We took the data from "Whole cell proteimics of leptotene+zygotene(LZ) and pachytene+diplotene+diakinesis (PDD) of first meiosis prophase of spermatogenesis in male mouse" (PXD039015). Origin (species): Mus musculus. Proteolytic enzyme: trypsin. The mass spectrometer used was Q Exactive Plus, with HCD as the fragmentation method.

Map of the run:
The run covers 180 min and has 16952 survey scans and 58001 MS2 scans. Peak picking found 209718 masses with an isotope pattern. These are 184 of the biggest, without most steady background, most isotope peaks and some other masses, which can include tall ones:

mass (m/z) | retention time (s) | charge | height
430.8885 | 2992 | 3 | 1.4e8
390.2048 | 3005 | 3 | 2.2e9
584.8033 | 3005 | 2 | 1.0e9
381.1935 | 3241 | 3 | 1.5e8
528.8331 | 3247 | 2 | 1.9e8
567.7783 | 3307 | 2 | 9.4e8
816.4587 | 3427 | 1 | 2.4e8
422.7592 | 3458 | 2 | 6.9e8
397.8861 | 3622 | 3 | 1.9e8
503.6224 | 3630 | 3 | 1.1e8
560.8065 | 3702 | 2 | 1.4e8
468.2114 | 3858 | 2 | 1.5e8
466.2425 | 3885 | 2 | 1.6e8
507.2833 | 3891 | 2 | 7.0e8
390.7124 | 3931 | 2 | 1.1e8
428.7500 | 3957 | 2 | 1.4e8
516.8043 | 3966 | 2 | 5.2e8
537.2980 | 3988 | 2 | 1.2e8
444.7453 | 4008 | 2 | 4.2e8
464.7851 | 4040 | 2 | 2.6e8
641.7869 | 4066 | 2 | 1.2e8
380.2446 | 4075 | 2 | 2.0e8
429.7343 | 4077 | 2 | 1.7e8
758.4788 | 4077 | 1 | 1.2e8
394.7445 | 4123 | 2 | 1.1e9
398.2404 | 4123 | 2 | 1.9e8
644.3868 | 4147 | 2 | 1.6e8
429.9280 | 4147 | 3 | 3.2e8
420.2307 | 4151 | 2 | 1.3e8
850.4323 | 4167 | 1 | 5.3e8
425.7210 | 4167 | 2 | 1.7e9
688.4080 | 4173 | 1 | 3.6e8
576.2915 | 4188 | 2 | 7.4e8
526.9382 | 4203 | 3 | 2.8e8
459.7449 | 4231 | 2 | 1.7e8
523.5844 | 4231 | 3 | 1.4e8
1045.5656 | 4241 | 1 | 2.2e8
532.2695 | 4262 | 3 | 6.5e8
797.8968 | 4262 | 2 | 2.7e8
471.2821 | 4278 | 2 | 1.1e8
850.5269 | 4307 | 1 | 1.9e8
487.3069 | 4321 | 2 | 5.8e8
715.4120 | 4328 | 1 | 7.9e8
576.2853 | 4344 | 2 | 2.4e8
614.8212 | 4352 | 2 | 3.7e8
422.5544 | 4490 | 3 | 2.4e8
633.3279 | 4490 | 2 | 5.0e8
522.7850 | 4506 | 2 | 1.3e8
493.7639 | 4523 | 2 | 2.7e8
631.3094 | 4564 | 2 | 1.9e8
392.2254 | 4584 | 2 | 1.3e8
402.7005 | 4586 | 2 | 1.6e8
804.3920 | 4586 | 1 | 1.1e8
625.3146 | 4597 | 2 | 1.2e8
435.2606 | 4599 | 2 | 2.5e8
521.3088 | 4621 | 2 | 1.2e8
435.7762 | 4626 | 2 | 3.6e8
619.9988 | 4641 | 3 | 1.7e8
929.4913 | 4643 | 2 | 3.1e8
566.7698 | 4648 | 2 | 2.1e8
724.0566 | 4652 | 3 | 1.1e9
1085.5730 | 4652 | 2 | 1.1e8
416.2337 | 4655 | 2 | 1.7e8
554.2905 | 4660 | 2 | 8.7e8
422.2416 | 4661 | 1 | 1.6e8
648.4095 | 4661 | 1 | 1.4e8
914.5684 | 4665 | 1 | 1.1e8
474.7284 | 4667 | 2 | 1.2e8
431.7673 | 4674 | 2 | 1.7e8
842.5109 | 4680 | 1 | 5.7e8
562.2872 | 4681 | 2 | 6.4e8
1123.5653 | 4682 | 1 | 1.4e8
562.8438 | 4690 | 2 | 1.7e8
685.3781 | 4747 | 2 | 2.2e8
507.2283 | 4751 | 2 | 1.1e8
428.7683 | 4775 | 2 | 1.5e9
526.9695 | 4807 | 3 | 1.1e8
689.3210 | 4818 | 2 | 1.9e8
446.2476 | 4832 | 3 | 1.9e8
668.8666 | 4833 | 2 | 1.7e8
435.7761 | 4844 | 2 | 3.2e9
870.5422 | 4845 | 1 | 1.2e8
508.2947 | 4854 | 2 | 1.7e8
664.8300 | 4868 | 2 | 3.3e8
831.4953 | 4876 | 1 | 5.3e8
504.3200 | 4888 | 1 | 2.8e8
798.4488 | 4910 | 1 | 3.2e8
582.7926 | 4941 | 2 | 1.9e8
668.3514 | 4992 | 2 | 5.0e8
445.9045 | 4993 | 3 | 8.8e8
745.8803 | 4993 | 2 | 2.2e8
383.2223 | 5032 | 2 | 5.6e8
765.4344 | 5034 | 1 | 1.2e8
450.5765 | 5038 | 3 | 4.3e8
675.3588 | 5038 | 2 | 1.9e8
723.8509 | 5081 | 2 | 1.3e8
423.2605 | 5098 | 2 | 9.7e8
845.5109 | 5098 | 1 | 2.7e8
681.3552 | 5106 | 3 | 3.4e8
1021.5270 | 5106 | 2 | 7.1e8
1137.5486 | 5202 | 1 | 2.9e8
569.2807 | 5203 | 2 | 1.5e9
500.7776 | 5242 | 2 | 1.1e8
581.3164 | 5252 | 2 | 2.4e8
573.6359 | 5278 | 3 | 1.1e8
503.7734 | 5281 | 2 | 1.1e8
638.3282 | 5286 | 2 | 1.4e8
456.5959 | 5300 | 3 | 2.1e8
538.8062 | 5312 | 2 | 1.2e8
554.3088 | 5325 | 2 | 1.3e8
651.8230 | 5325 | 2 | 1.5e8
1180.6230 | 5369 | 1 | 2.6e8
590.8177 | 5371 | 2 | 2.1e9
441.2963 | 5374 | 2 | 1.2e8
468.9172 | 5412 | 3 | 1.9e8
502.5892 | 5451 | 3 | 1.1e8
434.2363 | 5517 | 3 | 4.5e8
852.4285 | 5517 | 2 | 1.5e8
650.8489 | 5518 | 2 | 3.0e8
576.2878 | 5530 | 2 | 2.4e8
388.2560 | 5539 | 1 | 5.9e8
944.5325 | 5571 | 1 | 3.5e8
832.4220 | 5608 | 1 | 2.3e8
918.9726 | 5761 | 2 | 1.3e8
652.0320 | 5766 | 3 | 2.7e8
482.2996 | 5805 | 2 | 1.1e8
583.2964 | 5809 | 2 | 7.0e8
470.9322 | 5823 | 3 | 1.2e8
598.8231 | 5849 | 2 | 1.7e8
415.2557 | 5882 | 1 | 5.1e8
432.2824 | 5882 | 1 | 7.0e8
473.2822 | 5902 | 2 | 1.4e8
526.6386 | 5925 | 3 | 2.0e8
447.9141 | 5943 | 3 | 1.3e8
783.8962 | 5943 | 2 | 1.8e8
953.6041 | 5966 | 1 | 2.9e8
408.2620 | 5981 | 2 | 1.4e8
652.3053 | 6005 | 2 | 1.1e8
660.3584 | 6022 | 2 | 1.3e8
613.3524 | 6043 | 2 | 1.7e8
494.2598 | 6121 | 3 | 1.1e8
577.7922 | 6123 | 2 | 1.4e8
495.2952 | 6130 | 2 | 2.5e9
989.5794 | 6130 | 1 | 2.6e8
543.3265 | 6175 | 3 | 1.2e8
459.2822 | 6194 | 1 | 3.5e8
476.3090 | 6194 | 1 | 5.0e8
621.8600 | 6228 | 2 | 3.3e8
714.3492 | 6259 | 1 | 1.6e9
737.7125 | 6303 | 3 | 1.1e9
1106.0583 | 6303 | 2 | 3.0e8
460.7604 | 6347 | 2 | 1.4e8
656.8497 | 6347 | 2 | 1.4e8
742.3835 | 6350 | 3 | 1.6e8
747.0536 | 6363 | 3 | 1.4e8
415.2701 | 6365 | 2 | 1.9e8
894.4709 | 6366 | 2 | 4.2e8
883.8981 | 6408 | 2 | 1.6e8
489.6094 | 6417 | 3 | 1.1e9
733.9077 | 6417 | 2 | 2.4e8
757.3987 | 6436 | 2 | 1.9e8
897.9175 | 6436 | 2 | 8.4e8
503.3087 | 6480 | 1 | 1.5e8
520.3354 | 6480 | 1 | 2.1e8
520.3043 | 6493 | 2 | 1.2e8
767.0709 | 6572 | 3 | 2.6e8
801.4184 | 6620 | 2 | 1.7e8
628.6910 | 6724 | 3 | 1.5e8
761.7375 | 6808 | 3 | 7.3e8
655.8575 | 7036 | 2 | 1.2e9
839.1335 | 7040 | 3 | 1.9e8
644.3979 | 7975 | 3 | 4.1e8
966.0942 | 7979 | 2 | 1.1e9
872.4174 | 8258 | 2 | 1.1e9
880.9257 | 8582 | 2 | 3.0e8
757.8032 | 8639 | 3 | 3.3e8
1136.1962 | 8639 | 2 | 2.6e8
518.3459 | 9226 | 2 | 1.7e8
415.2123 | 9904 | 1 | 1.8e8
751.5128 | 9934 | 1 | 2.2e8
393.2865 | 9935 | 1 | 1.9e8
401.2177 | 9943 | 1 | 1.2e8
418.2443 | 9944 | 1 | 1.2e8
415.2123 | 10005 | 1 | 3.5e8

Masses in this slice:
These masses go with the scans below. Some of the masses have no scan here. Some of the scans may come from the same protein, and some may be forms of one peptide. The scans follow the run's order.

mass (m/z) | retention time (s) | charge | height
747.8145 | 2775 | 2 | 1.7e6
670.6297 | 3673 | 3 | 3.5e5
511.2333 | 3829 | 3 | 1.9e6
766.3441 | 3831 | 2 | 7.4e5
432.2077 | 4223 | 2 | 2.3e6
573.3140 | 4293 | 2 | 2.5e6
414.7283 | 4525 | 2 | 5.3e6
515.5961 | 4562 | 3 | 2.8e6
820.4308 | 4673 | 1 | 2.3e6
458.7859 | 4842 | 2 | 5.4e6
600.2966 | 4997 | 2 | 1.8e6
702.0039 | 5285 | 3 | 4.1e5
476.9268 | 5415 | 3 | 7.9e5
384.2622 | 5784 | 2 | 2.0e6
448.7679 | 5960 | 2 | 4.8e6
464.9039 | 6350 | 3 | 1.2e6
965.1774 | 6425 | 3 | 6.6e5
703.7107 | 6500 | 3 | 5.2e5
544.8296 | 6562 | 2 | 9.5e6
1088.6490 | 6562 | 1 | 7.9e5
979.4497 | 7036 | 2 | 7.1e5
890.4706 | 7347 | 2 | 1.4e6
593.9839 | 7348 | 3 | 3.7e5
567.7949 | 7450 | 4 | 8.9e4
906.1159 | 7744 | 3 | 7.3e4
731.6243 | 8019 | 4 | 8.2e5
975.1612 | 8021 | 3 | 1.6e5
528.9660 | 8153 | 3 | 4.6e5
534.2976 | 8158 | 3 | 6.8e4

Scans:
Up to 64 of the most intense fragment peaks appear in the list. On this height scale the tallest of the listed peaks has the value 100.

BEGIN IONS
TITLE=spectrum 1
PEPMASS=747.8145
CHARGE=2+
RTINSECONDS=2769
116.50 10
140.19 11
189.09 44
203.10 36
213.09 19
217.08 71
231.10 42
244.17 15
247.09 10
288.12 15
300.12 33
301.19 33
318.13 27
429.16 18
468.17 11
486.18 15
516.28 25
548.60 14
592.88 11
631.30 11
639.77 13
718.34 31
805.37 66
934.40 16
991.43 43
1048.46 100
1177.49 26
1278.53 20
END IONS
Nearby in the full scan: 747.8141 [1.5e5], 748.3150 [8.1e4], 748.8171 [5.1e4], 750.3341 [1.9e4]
Identified fragments: 244.17 y2+ +PK, 301.19 y3+ +G, 516.28 y5+ +SQ, 631.30 y6+ +D, 718.34 y7+ +S, 805.37 y8+ +S, 934.40 y9+ +E, 991.43 y10+ +G, 1048.46 y11+ +G, 1177.49 y12+ +E, 1278.53 y13+ +T, 639.77 y13++, 217.08 b2+ +SE, 318.13 b3+ +T, 300.12 b3-H2O+, 429.16 b4-H2O+, 486.18 b5-H2O+, 189.09 a2+, 203.10 internal ET-CO, 213.09 internal ET-H2O, 231.10 internal ET, 288.12 internal TEG
Sequence: SETEGGESSDSQGPK
Match confidence: very high

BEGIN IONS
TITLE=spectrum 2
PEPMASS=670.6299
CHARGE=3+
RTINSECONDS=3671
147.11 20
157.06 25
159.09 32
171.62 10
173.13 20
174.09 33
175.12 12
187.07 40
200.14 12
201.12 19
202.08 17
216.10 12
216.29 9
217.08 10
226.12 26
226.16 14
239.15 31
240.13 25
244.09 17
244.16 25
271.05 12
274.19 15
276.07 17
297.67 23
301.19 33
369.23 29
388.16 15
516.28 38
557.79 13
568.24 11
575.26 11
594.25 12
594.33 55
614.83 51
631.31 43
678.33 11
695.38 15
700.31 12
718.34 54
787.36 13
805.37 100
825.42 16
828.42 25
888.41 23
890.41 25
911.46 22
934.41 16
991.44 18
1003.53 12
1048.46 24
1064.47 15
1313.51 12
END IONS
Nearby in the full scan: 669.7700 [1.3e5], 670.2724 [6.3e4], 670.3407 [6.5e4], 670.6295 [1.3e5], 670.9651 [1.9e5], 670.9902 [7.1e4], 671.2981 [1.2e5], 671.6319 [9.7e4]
Relative to scan 1, this peptide measures about 515.25 Da heavier. Shared peaks include that scan's y3+, y5+, y6+, y7+, y8+, y9+, y10+ and y11+.
Identified fragments: 147.11 y1+ +K, 244.16 y2+ +P, 301.19 y3+ +G, 516.28 y5+ +SQ, 631.31 y6+ +D, 718.34 y7+ +S, 805.37 y8+ +S, 934.41 y9+ +E, 991.44 y10+ +G, 1048.46 y11+ +G, 202.08 b2+ +NS, 388.16 b3+ +W, 226.16 y2-H2O+, 787.36 y8-H2O+, 594.25 b11-H2O++, 174.09 a2+, 187.07 internal EG, 216.10 internal SQ, 217.08 internal SE, 244.09 internal EGG, 159.09 W immonium
Sequence: NSWKSETEGGESSDSQGPK
Match confidence: very high

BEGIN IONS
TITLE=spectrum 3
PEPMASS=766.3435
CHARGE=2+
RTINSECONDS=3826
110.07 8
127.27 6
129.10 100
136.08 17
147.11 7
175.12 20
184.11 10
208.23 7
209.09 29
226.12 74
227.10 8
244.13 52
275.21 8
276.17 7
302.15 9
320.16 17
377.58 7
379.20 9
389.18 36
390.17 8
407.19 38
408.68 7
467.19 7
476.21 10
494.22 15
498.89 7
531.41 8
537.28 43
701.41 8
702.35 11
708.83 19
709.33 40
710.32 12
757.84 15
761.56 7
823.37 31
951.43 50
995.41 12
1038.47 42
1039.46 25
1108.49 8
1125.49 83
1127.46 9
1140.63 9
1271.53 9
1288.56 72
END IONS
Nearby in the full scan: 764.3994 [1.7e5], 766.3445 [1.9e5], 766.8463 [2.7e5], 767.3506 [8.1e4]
Identified fragments: 175.12 y1+ +R, 537.28 y4+ +TFN, 951.43 y9+, 1038.47 y10+ +S, 1125.49 y11+ +S, 1288.56 y12+ +Y, 708.83 y13++ +K, 244.13 b2+ +DK, 407.19 b3+ +Y, 494.22 b4+ +S, 995.41 b10+, 1271.53 y12-NH3+, 226.12 b2-H2O+, 227.10 b2-NH3+, 389.18 b3-H2O+, 379.20 a3+, 136.08 Y immonium
Sequence: DKYSSGANGDTFNR
Match confidence: very high

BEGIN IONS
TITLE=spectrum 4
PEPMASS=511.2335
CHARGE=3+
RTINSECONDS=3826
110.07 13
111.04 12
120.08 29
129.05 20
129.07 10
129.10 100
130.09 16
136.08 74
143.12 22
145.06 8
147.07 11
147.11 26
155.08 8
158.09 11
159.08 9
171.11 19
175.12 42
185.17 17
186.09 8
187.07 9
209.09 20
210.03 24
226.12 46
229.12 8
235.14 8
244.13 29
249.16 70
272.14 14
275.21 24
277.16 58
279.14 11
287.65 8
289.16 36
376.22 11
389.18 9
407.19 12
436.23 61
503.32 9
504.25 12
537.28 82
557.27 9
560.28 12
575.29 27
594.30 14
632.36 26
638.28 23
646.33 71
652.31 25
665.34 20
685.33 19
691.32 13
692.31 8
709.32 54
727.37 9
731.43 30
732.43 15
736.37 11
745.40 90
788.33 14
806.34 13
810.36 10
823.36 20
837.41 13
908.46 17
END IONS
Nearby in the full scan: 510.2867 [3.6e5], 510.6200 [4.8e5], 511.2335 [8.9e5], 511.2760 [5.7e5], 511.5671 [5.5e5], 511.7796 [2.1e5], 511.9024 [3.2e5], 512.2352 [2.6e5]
Same neutral mass as scan 3, in a different charge state and at about the same time. Shared peaks include that scan's b2+, b3+, y1+ and y4+.
Identified fragments: 175.12 y1+ +R, 289.16 y2+ +N, 436.23 y3+ +F, 537.28 y4+ +T, 652.31 y5+ +D, 244.13 b2+ +DK, 407.19 b3+ +Y, 638.28 b6+ +SSG, 709.32 b7+ +A, 823.36 b8+ +N, 158.09 y1-NH3+, 272.14 y2-NH3+, 692.31 y6-NH3+, 226.12 b2-H2O+, 389.18 b3-H2O+, 806.34 b8-NH3+, 120.08 F immonium, 136.08 Y immonium
Sequence: DKYSSGANGDTFNR
Match confidence: very high
Another precursor seems to contribute: IYVAANSGAR [z=2] - 277.16 b2+, 376.22 b3+, 504.25 y5+, 575.29 y6+, 646.33 y7+, 745.40 y8+, 908.46 y9+

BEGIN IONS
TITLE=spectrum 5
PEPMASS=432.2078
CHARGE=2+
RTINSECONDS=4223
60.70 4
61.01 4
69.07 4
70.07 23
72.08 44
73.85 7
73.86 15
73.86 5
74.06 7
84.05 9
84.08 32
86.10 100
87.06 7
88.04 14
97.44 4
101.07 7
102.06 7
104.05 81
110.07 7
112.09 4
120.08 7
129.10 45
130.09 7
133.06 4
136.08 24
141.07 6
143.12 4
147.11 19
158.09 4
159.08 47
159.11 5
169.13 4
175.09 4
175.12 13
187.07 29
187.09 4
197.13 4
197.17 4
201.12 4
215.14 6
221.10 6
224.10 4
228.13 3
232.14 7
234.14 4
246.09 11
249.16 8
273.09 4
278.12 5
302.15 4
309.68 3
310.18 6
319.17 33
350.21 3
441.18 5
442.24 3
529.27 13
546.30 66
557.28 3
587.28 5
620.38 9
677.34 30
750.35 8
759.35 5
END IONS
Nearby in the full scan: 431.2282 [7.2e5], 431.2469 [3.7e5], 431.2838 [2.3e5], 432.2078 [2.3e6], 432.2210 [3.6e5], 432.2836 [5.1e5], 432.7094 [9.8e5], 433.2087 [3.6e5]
Identified fragments: 175.12 y1+ +R, 232.14 y2+ +G, 319.17 y3+ +S, 546.30 y5+ +NL, 677.34 y6+ +M, 187.07 b2+ +DA, 158.09 y1-NH3+, 302.15 y3-NH3+, 529.27 y5-NH3+, 88.04 a1+, 159.08 a2+, 201.12 internal LS, 228.13 internal NL, 246.09 internal MN, 86.10 L/I immonium, 87.06 N immonium, 104.05 M immonium, 112.09 R-NH3 immonium
Sequence: DAMNLSGR
Match confidence: very high

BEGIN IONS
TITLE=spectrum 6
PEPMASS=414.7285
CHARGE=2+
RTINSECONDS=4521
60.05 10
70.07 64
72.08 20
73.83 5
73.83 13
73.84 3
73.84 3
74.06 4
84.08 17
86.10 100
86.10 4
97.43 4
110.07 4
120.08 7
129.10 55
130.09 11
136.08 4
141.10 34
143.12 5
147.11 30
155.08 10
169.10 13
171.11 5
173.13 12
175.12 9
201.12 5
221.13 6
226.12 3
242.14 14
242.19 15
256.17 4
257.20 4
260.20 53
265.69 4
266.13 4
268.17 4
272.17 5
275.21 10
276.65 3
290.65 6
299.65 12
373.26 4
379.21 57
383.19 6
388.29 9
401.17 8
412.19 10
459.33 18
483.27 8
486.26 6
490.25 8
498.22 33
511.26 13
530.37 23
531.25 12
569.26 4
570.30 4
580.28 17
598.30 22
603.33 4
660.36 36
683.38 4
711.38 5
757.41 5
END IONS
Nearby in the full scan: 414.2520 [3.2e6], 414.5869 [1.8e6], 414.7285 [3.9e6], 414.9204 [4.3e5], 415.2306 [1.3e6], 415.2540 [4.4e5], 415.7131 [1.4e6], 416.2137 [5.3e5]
Identified fragments: 147.11 y1+ +K, 260.20 y2+ +I, 490.25 y4+ +DD, 603.33 y5+ +I, 660.36 y6+ +G, 757.41 y7+ +P, 379.21 y7++, 169.10 b2+ +AP, 226.12 b3+ +G, 569.26 b6+ +IDD, 129.10 y1-H2O+, 130.09 y1-NH3+, 242.19 y2-H2O+, 141.10 a2+, 143.12 internal GI-CO, 155.08 internal PG, 171.11 internal GI, 268.17 internal PGI, 383.19 internal PGID, 401.17 internal GIDD, 498.22 internal PGIDD, 70.07 P immonium, 84.08 K-NH3 immonium, 86.10 L/I immonium
Sequence: APGIDDIK
Match confidence: very high

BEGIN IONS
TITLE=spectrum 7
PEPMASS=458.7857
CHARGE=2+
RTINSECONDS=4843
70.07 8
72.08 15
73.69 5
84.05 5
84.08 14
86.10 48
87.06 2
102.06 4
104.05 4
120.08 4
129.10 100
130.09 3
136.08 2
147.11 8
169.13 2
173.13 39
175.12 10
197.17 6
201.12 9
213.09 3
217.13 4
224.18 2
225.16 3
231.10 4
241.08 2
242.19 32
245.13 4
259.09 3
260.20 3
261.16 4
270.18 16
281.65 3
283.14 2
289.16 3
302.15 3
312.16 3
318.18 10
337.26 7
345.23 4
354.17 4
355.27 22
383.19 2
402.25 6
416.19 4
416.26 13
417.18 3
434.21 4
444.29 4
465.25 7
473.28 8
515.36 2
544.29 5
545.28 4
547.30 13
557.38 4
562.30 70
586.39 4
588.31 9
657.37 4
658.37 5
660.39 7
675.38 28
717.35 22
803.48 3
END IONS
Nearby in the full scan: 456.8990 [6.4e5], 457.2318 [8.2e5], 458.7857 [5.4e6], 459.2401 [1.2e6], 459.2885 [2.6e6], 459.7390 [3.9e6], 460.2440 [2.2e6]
Identified fragments: 147.11 y1+ +K, 261.16 y2+ +N, 318.18 y3+ +G, 465.25 y4+ +F, 562.30 y5+ +P, 281.65 y5++, 675.38 y6+ +I, 803.48 y7+ +K, 402.25 y7++, 242.19 b2+ +LK, 355.27 b3+ +I, 129.10 y1-H2O+, 130.09 y1-NH3+, 545.28 y5-NH3+, 224.18 b2-H2O+, 225.16 b2-NH3+, 337.26 b3-H2O+, 217.13 internal PF-CO, 245.13 internal PF, 302.15 internal PFG, 416.19 internal PFGN, 70.07 P immonium, 84.08 K-NH3 immonium, 86.10 L/I immonium, 87.06 N immonium, 120.08 F immonium
Sequence: LKIPFGNK
Match confidence: very high
Another precursor seems to contribute: EELMAAVR [z=2] - 175.12 y1+, 259.09 b2+, 345.23 y3+, 416.26 y4+, 547.30 y5+, 660.39 y6+

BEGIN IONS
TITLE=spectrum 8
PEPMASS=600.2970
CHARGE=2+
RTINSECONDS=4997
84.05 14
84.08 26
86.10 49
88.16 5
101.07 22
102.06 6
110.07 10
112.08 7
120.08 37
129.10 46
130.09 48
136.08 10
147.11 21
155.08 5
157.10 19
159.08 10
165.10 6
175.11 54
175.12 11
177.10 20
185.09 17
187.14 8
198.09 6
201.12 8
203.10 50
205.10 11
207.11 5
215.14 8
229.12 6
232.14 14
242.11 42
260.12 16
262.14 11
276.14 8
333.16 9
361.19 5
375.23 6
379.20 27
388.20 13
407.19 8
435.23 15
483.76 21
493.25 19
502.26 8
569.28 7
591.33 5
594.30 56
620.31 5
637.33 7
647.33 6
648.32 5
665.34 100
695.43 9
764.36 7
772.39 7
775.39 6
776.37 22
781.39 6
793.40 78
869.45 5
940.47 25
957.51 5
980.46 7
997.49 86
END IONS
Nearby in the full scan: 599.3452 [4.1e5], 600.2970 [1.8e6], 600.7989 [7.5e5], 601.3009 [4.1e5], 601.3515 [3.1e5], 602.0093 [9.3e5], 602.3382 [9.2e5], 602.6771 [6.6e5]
Identified fragments: 175.12 y1+ +R, 232.14 y2+ +G, 493.25 y4+ +NF, 594.30 y5+ +T, 665.34 y6+ +A, 793.40 y7+ +Q, 940.47 y8+ +F, 997.49 y9+ +G, 203.10 b2+ +TT, 260.12 b3+ +G, 407.19 b4+ +F, 647.33 y6-H2O+, 775.39 y7-H2O+, 776.37 y7-NH3+, 388.20 y7-H2O++, 980.46 y9-NH3+, 185.09 b2-H2O+, 242.11 b3-H2O+, 175.11 a2+, 159.08 internal TG, 177.10 internal GF-CO, 205.10 internal GF, 276.14 internal FQ, 333.16 internal GFQ, 84.05 Q-NH3 immonium, 101.07 Q immonium, 120.08 F immonium
Sequence: TTGFQATNFGR
Match confidence: very high

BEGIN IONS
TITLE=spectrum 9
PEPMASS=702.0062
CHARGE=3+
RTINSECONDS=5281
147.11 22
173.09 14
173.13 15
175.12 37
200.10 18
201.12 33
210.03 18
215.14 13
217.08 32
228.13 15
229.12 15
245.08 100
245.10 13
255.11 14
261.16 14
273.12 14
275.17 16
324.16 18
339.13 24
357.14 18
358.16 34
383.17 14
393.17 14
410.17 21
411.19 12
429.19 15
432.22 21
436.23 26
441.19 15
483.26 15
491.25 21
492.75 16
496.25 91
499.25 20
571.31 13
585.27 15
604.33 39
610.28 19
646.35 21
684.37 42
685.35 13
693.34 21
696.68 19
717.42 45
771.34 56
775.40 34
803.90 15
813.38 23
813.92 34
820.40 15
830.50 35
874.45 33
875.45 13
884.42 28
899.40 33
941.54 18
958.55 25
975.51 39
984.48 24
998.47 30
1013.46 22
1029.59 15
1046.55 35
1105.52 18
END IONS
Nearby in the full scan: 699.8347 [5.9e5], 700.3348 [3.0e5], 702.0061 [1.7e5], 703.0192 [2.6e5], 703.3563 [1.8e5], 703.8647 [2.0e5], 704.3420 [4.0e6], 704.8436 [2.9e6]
Identified fragments: 175.12 y1+ +R, 436.23 y3+ +FN, 771.34 y6+ +GYD, 899.40 y7+ +Q, 998.47 y8+ +V, 383.17 b4+, 496.25 b5+ +L, 1105.52 b11+, 441.19 y7-H2O++, 324.16 internal PPE, 411.19 internal PPES, 610.28 internal PPESAQ
Sequence: HSSALPPESAQVQGYDFNR via the M+1 peak
Match confidence: high

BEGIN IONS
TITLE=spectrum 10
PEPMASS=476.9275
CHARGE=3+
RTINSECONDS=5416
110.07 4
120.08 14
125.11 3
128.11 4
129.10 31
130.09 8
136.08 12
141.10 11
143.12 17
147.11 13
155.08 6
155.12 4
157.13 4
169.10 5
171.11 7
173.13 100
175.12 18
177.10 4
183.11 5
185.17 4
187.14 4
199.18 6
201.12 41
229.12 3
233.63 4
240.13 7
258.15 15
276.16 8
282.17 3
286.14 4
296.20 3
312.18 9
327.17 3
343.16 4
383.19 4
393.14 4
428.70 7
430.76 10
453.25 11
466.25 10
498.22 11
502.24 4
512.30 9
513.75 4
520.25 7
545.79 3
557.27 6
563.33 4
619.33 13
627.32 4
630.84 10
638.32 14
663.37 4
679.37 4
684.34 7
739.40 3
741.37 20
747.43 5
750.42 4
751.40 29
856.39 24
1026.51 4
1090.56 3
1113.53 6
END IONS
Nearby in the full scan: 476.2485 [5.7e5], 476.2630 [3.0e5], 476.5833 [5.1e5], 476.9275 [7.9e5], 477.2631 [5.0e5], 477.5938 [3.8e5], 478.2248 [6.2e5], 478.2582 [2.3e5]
Relative to scan 6, the neutral mass is about 600.32 Da heavier. Recurring here: scan 6's b2+ and y1+. Moved by the same mass: scan 6's y4+ to 1090.56 (y9+ here).
Identified fragments: 147.11 y1+ +K, 276.16 y2+ +E, 619.33 y5+ +TLE, 747.43 y6+ +K, 430.76 y7++ +I, 1090.56 y9+ +DD, 545.79 y9++, 630.84 y11++ +GI, 453.25 y12+++ +P, 169.10 b2+ +AP, 129.10 y1-H2O+, 130.09 y1-NH3+, 258.15 y2-H2O+, 141.10 a2+
Sequence: APGIDDIKTLEEK
Match confidence: very high

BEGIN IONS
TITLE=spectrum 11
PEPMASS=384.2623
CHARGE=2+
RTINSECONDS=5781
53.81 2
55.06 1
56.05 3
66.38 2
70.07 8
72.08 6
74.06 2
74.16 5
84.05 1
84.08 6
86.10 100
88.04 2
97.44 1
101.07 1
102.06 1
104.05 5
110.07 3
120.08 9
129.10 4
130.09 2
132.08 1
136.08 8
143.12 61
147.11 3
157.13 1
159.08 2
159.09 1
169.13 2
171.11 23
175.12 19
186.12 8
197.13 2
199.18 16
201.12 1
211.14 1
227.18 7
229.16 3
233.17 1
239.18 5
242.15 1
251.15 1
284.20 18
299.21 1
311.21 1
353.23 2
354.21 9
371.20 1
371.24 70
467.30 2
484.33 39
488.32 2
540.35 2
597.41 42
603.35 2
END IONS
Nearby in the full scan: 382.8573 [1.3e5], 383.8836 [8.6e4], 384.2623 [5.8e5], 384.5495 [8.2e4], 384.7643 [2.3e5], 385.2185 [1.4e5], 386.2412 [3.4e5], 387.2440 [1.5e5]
Identified fragments: 175.12 y1+ +R, 371.24 y3+ +PV, 484.33 y4+ +L, 597.41 y5+ +L, 299.21 y5++, 171.11 b2+ +GL, 284.20 b3+ +L, 353.23 y3-H2O+, 354.21 y3-NH3+, 467.30 y4-NH3+, 143.12 a2+, 169.13 internal PV-CO, 197.13 internal PV, 199.18 internal LL-CO, 211.14 internal LP, 227.18 internal LL, 70.07 P immonium, 72.08 V immonium, 86.10 L/I immonium
Sequence: GLLLPVR
Match confidence: high

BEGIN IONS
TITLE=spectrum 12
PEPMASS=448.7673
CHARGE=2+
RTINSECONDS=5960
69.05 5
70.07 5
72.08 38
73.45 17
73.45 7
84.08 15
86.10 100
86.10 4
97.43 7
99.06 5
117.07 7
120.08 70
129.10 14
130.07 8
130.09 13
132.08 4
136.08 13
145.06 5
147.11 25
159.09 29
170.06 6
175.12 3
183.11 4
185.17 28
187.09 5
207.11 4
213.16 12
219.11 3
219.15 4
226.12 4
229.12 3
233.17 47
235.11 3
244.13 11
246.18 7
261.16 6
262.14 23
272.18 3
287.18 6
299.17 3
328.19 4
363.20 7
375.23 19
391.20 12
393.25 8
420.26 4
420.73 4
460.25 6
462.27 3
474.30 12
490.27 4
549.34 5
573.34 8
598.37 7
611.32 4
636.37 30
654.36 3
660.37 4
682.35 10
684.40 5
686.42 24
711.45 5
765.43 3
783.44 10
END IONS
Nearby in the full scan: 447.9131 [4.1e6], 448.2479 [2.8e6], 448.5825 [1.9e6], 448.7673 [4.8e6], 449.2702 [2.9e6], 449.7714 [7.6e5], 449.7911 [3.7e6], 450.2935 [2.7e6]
Identified fragments: 147.11 y1+ +K, 246.18 y2+ +V, 393.25 y3+ +F, 549.34 y5+ +GV, 636.37 y6+ +S, 783.44 y7+ +F, 261.16 b2+ +LF, 129.10 y1-H2O+, 130.09 y1-NH3+, 765.43 y7-H2O+, 233.17 a2+, 117.07 internal SG-CO, 145.06 internal SG, 207.11 internal FS-CO, 226.12 internal SGV-H2O, 235.11 internal FS, 244.13 internal SGV, 391.20 internal FSGV, 72.08 V immonium, 84.08 K-NH3 immonium, 86.10 L/I immonium, 120.08 F immonium
Sequence: LFSGVFVK
Match confidence: very high

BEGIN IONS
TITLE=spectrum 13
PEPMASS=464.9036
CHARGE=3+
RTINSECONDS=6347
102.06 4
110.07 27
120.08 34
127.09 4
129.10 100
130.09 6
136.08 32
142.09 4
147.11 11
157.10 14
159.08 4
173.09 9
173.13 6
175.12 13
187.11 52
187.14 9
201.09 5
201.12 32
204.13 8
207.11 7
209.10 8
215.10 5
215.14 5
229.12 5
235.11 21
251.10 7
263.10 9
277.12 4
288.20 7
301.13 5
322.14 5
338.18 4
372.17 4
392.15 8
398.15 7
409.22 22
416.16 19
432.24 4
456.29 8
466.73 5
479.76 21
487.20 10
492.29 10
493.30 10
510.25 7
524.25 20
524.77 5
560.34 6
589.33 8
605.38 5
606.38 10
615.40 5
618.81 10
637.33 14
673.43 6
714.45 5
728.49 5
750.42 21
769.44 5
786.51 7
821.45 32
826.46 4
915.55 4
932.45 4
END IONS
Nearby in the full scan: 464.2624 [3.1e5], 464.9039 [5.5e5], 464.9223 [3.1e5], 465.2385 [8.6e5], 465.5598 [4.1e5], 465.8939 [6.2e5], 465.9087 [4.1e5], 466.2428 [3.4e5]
Identified fragments: 175.12 y1+ +R, 338.18 y2+ +Y, 409.22 y3+ +A, 524.25 y4+ +D, 637.33 y5+ +L, 750.42 y6+ +L, 821.45 y7+ +A, 479.76 y8++ +H, 618.81 y10++ +DY, 157.10 b2+ +GV, 129.10 a2+, 201.12 internal LD-CO, 207.11 internal AY-CO, 209.10 internal HA, 229.12 internal LD, 235.11 internal AY, 301.13 internal YH, 372.17 internal YHA, 416.16 internal DYH, 487.20 internal DYHA, 110.07 H immonium, 136.08 Y immonium
Sequence: GVDYHALLDAYR
Match confidence: very high
Another precursor seems to contribute: DVDFELIKVEGK [z=3] - 147.11 y1+, 204.13 y2+, 215.10 b2+, 432.24 y4+, 560.34 y5+, 673.43 y6+, 786.51 y7+, 915.55 y8+

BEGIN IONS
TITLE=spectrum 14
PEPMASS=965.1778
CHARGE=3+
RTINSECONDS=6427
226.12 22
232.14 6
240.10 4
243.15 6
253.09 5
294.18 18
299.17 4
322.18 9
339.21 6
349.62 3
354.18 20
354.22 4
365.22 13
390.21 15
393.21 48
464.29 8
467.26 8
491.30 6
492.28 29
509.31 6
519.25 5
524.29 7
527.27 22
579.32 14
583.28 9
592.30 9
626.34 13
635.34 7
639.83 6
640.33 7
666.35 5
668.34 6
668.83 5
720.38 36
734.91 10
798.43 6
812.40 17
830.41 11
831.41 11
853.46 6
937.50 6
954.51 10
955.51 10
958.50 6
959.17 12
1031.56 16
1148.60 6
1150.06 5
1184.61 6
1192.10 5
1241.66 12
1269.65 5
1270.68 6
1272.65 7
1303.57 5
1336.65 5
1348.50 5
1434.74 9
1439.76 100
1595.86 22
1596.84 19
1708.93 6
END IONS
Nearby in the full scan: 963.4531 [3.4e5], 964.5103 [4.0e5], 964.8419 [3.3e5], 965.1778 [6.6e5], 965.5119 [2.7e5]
Identified fragments: 232.14 y2+ +GR, 390.21 y4+ +SA, 527.27 y5+ +H, 626.34 y6+ +V, 853.46 y8+ +QV, 954.51 y9+ +T, 1241.66 y12+ +SSL, 1439.76 y14+ +PT, 720.38 y14++, 1595.86 y16+ +GV, 798.43 y16++, 1708.93 y17+ +I, 1031.56 y20++ +PQQ, 1148.60 y22++ +SM[+15.9949], 1192.10 y23++ +S, 226.12 b2+ +QP, 339.21 b3+ +I, 509.31 b5+ +AV, 830.41 b8+ +SSM[+15.9949], 322.18 b3-NH3+, 393.21 b4-NH3+, 491.30 b5-H2O+, 492.28 b5-NH3+, 579.32 b6-NH3+, 666.35 b7-NH3+, 812.40 b8-H2O+, 1336.65 b13-NH3+, 1434.74 b14-H2O+, 958.50 parent-H2O+++, 299.17 internal QIG, 354.18 internal PQQ, 467.26 internal PQQI, 524.29 internal PQQIG, 831.41 b8+ isotope, 955.51 y9+ isotope
Sequence: QPIAVSSM[+15.9949]PQQIGVPTSSLTQVVHSAGR via the M+2 peak
Match confidence: very high

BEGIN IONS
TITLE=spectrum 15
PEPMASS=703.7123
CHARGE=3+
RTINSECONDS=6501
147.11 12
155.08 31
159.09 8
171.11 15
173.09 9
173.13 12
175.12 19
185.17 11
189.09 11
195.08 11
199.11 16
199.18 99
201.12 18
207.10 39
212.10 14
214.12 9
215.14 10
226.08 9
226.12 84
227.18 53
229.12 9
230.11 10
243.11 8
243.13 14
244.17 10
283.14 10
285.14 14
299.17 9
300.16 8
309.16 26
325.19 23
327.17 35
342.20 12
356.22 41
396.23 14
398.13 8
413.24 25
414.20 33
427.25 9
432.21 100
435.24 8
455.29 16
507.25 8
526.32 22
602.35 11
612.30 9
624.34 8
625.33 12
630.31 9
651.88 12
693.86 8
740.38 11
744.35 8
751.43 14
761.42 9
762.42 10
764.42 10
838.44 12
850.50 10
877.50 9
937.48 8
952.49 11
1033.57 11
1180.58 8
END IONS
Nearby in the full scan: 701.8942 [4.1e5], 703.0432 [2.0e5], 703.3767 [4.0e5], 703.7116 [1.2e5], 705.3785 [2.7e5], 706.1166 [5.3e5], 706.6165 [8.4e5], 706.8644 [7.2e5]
Identified fragments: -
Sequence: no reliable match

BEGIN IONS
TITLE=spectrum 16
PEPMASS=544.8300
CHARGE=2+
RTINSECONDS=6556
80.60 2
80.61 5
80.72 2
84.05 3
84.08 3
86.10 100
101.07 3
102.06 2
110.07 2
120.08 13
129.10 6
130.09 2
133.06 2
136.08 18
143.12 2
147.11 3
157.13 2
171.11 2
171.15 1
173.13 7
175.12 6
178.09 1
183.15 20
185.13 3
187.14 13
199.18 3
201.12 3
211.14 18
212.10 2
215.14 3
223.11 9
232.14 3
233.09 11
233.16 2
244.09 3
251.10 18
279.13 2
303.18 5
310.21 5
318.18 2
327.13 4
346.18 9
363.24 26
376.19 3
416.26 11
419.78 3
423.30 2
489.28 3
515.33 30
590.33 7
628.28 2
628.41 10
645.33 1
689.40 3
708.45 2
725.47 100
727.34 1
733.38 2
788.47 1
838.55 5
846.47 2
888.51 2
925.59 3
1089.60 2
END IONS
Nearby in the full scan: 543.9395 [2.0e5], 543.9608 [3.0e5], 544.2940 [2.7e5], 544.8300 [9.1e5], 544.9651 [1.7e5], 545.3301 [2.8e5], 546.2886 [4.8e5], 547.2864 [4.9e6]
Identified fragments: 175.12 y1+ +R, 232.14 y2+ +G, 303.18 y3+ +A, 416.26 y4+ +L, 515.33 y5+ +V, 628.41 y6+ +I, 725.47 y7+ +P, 363.24 y7++, 838.55 y8+ +I, 419.78 y8++, 925.59 y9+ +S, 251.10 b2+ +YS, 708.45 y7-NH3+, 233.09 b2-H2O+, 346.18 b3-H2O+, 223.11 a2+, 157.13 internal LA-CO, 173.13 internal SI-CO, 183.15 internal IP-CO, 185.13 internal LA, 201.12 internal SI, 211.14 internal IP, 310.21 internal PIV, 423.30 internal IPIV, 86.10 L/I immonium, 136.08 Y immonium
Sequence: YSIPIVLAGR
Match confidence: very high

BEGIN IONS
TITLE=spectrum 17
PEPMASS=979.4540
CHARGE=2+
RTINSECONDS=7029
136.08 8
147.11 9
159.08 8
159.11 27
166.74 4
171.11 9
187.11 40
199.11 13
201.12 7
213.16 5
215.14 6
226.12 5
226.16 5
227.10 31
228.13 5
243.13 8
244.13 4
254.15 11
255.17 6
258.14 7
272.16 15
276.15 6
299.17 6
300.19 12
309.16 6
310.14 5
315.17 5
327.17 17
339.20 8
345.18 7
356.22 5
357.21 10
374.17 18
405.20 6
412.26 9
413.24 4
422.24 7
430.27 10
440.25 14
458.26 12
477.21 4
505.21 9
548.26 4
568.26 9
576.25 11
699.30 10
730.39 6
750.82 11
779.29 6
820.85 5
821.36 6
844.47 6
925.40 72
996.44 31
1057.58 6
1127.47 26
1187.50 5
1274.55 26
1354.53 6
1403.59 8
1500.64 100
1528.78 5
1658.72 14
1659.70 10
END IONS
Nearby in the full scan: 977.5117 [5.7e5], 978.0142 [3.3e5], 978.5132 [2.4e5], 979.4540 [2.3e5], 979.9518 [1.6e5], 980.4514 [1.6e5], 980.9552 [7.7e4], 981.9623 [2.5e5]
Identified fragments: 147.11 y1+ +K, 276.15 y2+ +E, 405.20 y3+ +E, 568.26 y4+ +Y, 699.30 y5+ +M, 925.40 y7+ +PE, 996.44 y8+ +A, 1127.47 y9+ +M, 1274.55 y10+ +F, 1403.59 y11+ +E, 1500.64 y12+ +P, 750.82 y12++, 1658.72 y14+ +GT, 187.11 b2+ +SV, 300.19 b3+ +I, 357.21 b4+ +G, 458.26 b5+ +T, 258.14 y2-H2O+, 820.85 y14-H2O++, 821.36 y14-NH3++, 339.20 b4-H2O+, 440.25 b5-H2O+, 159.11 a2+, 430.27 a5+, 159.08 internal GT, 171.11 internal IG, 199.11 internal TP, 213.16 internal VI, 227.10 internal PE, 254.15 internal IGT-H2O, 272.16 internal IGT, 374.17 internal PEF, 505.21 internal PEFM, 576.25 internal PEFMA, 779.29 internal PEMYEE, 136.08 Y immonium
Sequence: SVIGTPEFMAPEMYEEK
Match confidence: very high

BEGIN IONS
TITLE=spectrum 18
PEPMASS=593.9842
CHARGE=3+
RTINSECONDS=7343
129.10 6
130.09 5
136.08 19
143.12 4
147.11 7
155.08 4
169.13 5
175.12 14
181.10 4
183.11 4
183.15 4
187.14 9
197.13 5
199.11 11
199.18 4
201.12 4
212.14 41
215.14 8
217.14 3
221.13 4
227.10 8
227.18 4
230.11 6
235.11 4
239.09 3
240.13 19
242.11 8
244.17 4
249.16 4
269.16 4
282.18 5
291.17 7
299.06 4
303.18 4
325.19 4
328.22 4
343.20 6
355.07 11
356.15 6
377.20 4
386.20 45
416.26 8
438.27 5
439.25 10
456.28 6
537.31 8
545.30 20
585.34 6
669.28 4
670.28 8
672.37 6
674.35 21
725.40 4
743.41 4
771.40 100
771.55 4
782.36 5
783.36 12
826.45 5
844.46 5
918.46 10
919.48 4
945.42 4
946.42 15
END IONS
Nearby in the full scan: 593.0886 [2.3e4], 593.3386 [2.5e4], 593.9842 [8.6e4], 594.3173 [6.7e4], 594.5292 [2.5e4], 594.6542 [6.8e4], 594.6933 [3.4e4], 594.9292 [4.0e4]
Identified fragments: 175.12 y1+ +R, 303.18 y2+ +Q, 416.26 y3+ +I, 545.30 y4+ +E, 674.35 y5+ +E, 771.40 y6+ +P, 386.20 y6++, 918.46 y7+ +F, 230.11 b2+ +QT, 343.20 b3+ +L, 456.28 b4+ +L, 377.20 y6-H2O++, 325.19 b3-H2O+, 438.27 b4-H2O+, 439.25 b4-NH3+, 585.34 b5-H2O+, 672.37 b6-H2O+, 743.41 b7-H2O+, 844.46 b8-H2O+, 187.14 internal TL-CO, 197.13 internal TL-H2O, 199.11 internal PE-CO, 199.18 internal LL-CO, 215.14 internal TL, 227.10 internal PE, 227.18 internal LL, 235.11 internal FS, 328.22 internal TLL, 356.15 internal PEE
Sequence: QTLLFSATFPEEIQR
Match confidence: very high

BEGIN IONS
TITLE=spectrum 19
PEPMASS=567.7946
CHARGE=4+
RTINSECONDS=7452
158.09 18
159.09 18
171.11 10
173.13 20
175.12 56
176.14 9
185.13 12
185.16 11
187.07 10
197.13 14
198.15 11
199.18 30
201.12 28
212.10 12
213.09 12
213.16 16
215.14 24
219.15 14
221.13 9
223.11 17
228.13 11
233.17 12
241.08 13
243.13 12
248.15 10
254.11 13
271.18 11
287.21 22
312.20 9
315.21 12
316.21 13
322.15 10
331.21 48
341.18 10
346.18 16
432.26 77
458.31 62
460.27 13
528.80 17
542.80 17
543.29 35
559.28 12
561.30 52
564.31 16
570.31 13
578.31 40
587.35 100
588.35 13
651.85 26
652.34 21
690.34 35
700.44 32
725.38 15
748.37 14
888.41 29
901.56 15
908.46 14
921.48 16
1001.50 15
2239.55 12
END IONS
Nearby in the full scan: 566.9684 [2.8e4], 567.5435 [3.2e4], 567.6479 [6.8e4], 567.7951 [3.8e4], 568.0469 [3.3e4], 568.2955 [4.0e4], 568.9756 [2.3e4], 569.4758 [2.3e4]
Identified fragments: 175.12 y1+ +R, 331.21 y3+ +GV, 432.26 y4+ +T, 561.30 y5+ +E, 690.34 y6+ +E, 542.80 b9++, 578.31 b10++ +A, 651.85 b11++ +F, 725.38 b12++ +F, 158.09 y1-NH3+, 543.29 y5-H2O+, 346.18 b3-H2O+, 223.11 a2+
Sequence: YSIKDLLNHAFFQEETGVR via the M+1 peak
Match confidence: very high

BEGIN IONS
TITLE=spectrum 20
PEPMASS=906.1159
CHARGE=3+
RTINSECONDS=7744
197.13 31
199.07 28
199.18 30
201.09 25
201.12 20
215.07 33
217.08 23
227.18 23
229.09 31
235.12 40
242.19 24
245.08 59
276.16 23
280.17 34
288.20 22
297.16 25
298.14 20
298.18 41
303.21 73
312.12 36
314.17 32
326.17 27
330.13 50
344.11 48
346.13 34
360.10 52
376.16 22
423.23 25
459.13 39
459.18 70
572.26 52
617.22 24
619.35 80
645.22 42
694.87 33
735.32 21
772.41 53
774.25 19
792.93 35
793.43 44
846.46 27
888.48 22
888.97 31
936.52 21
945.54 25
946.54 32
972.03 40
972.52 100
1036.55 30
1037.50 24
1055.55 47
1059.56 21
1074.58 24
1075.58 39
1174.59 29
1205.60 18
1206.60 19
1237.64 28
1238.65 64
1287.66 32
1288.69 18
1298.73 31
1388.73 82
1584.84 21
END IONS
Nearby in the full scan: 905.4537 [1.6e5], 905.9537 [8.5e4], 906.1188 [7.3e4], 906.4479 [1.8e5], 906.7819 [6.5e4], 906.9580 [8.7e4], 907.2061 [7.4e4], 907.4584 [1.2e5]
Identified fragments: 276.16 y2+ +EK, 423.23 y3+ +F, 619.35 y5+ +PV, 1055.55 y9+, 1388.73 y12+ +PHV, 694.87 y12++, 936.52 y16++, 972.03 y17++ +A, 1036.55 y18++ +E, 215.07 b2+ +[+42.0106]-GD, 344.11 b3+ +E, 459.13 b4+ +D, 645.22 b5+ +W, 774.25 b6+ +E, 617.22 a5+, 312.12 internal EAE-H2O, 314.17 internal AEI, 330.13 internal EAE, 360.10 internal DED
Sequence: [+42.0106]-GDEDWEAEILKPHVSSYVPVFEK
Match confidence: very high

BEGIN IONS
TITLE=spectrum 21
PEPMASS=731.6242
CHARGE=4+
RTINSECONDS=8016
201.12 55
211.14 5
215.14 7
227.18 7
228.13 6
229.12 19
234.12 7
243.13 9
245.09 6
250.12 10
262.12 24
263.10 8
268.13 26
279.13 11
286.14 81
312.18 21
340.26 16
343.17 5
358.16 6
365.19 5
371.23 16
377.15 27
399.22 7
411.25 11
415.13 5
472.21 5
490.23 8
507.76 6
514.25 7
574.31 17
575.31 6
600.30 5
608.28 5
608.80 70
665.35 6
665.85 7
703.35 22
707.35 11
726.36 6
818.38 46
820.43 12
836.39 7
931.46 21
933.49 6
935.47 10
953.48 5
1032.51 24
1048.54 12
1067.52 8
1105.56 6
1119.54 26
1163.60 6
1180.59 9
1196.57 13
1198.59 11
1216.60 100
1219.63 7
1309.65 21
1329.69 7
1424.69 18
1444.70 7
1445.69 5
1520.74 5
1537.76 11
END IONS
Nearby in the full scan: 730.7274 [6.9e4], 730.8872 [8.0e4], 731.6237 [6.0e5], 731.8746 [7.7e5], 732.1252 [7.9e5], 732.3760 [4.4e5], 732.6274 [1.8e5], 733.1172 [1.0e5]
Identified fragments: 312.18 y2+ +HR, 411.25 y3+ +V, 574.31 y4+ +Y, 703.35 y5+ +E, 818.38 y6+ +D, 931.46 y7+ +I, 1032.51 y8+ +T, 1119.54 y9+ +S, 1216.60 y10+ +P, 608.80 y10++, 1329.69 y11+ +L, 665.35 y11++, 1444.70 y12+ +D, 286.14 b3+ +GLD, 399.22 b4+ +I, 1105.56 b10+, 343.17 y5-H2O++, 507.76 y8-H2O++, 268.13 b3-H2O+, 371.23 a4+, 201.12 internal LD-CO, 211.14 internal LP, 215.14 internal TI, 228.13 internal VQ, 229.12 internal LD, 234.12 internal NF-CO, 243.13 internal IE, 262.12 internal NF, 263.10 internal FD, 365.19 internal VQH, 377.15 internal NFD, 472.21 internal DIEN, 490.23 internal INFD, 514.25 internal PSTID, 665.85 y11++ isotope
Sequence: GLDIENVQHVINFDLPSTIDEYVHR
Match confidence: very high

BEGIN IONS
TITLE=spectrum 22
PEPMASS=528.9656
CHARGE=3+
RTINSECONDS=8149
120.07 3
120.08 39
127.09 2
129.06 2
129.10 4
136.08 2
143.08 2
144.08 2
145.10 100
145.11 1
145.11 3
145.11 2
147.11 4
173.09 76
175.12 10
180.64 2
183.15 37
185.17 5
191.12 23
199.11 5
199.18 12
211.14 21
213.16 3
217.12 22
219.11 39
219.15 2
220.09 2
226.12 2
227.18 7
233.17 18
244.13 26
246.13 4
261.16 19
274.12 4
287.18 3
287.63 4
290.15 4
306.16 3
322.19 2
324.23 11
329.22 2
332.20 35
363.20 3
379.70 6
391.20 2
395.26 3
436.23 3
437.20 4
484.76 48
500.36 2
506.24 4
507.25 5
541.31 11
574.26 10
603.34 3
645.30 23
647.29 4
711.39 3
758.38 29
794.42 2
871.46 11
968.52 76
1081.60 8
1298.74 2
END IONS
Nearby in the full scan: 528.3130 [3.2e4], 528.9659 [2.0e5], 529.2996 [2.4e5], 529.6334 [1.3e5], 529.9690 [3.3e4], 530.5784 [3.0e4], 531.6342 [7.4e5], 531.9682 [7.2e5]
Identified fragments: 175.12 y1+ +R, 306.16 y2+ +M, 437.20 y3+ +M, 574.26 y4+ +H, 287.63 y4++, 645.30 y5+ +A, 758.38 y6+ +L, 379.70 y6++, 871.46 y7+ +I, 436.23 y7++, 968.52 y8+ +P, 484.76 y8++, 1081.60 y9+ +L, 541.31 y9++, 173.09 b2+ +TA, 244.13 b3+ +A, 391.20 b4+ +F, 226.12 b3-H2O+, 145.10 a2+, 363.20 a4+, 143.08 internal AA, 183.15 internal LP-CO, 191.12 internal AF-CO, 199.18 internal LL-CO, 211.14 internal LP, 219.11 internal AF, 227.18 internal LL, 233.17 internal FL-CO, 261.16 internal FL, 290.15 internal AAF, 322.19 internal LAH, 324.23 internal LLP, 332.20 internal AFL, 395.26 internal PILA, 120.08 F immonium
Sequence: TAAFLLPILAHMMR
Match confidence: very high

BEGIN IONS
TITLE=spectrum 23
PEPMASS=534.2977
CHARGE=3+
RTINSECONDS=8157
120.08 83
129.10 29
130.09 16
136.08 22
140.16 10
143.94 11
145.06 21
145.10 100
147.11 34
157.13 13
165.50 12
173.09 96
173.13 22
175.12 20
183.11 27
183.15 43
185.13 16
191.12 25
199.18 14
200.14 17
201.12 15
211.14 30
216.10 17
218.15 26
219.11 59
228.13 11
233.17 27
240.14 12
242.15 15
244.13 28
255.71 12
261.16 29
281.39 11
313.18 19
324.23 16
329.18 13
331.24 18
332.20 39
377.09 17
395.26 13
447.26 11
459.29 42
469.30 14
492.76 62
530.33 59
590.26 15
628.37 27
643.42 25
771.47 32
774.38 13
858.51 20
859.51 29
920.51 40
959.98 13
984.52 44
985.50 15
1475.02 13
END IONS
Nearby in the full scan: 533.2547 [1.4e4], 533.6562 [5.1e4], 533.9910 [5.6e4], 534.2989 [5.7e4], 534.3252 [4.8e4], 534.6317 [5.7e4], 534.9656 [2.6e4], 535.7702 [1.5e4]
Identified fragments: 175.12 y1+ +R, 590.26 y4+ +HMM[+15.9949], 774.38 y6+ +LA, 984.52 y8+ +PI, 492.76 y8++, 173.09 b2+ +TA, 244.13 b3+ +A, 920.51 y8-CH4SO+, 145.10 a2+, 324.23 internal LLP, 332.20 internal AFL, 395.26 internal PILA, 120.08 F immonium
Sequence: TAAFLLPILAHMM[+15.9949]R
Match confidence: low
Next best: TAAFLLPILAHM[+15.9949]MR [low]

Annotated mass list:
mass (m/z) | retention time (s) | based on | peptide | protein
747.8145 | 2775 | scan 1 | SETEGGESSDSQGPK | Ddx4
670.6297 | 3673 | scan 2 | NSWKSETEGGESSDSQGPK | Ddx4
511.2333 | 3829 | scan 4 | DKYSSGANGDTFNR | Ddx4
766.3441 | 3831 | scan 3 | DKYSSGANGDTFNR | Ddx4
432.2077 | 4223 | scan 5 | DAMNLSGR | Wnk1
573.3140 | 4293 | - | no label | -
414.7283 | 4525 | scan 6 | APGIDDIK | Wnk1
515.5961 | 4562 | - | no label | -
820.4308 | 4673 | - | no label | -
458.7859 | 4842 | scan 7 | LKIPFGNK | Tex30
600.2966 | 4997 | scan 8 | TTGFQATNFGR | Dhps
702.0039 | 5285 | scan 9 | HSSALPPESAQVQGYDFNR via the M+1 peak | Dhps
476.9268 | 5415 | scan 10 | APGIDDIKTLEEK | Wnk1
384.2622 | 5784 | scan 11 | GLLLPVR | Tex10
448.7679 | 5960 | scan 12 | LFSGVFVK | Rpl7l1
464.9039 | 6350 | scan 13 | GVDYHALLDAYR | Dhps
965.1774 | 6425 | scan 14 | QPIAVSSM[+15.9949]PQQIGVPTSSLTQVVHSAGR via the M+2 peak | Wnk1
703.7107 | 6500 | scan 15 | no label | -
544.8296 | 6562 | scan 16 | YSIPIVLAGR | Ddx4
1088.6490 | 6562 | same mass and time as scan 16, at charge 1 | YSIPIVLAGR | Ddx4
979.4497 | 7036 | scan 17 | SVIGTPEFMAPEMYEEK | Wnk1 (or a close relative)
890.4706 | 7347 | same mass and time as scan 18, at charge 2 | QTLLFSATFPEEIQR | Ddx4
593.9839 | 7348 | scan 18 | QTLLFSATFPEEIQR | Ddx4
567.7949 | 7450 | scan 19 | YSIKDLLNHAFFQEETGVR via the M+1 peak | Wnk1
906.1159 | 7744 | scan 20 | [+42.0106]-GDEDWEAEILKPHVSSYVPVFEK | Ddx4
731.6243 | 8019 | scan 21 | GLDIENVQHVINFDLPSTIDEYVHR | Ddx4
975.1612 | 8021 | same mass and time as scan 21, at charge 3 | GLDIENVQHVINFDLPSTIDEYVHR | Ddx4
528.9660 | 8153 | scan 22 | TAAFLLPILAHMMR | Ddx4
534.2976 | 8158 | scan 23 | TAAFLLPILAHMM[+15.9949]R (site uncertain) | Ddx4

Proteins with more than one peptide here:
- Scans 1, 2, 3, 4, 16, 18, 20, 21, 22 and 23: 8 peptides of ATP-dependent RNA helicase DDX4 (Ddx4, Q61496). These scans cover residues 2-38, 198-216, 290-299, 312-325, 449-463 and 576-600 of its 702 residues.
- Scans 5, 6, 10, 14, 17 and 19: 6 peptides of Serine/threonine-protein kinase WNK1 (Wnk1, P83741). These scans cover residues 382-398, 468-486, 1224-1251, 1640-1652 and 2255-2262 of its 2377 residues. 1 of the peptides could also come from a close relative.
- Scans 8, 9 and 13: 3 peptides of Deoxyhypusine synthase (Dhps, Q3TXU5). These scans cover residues 20-61 of its 369 residues.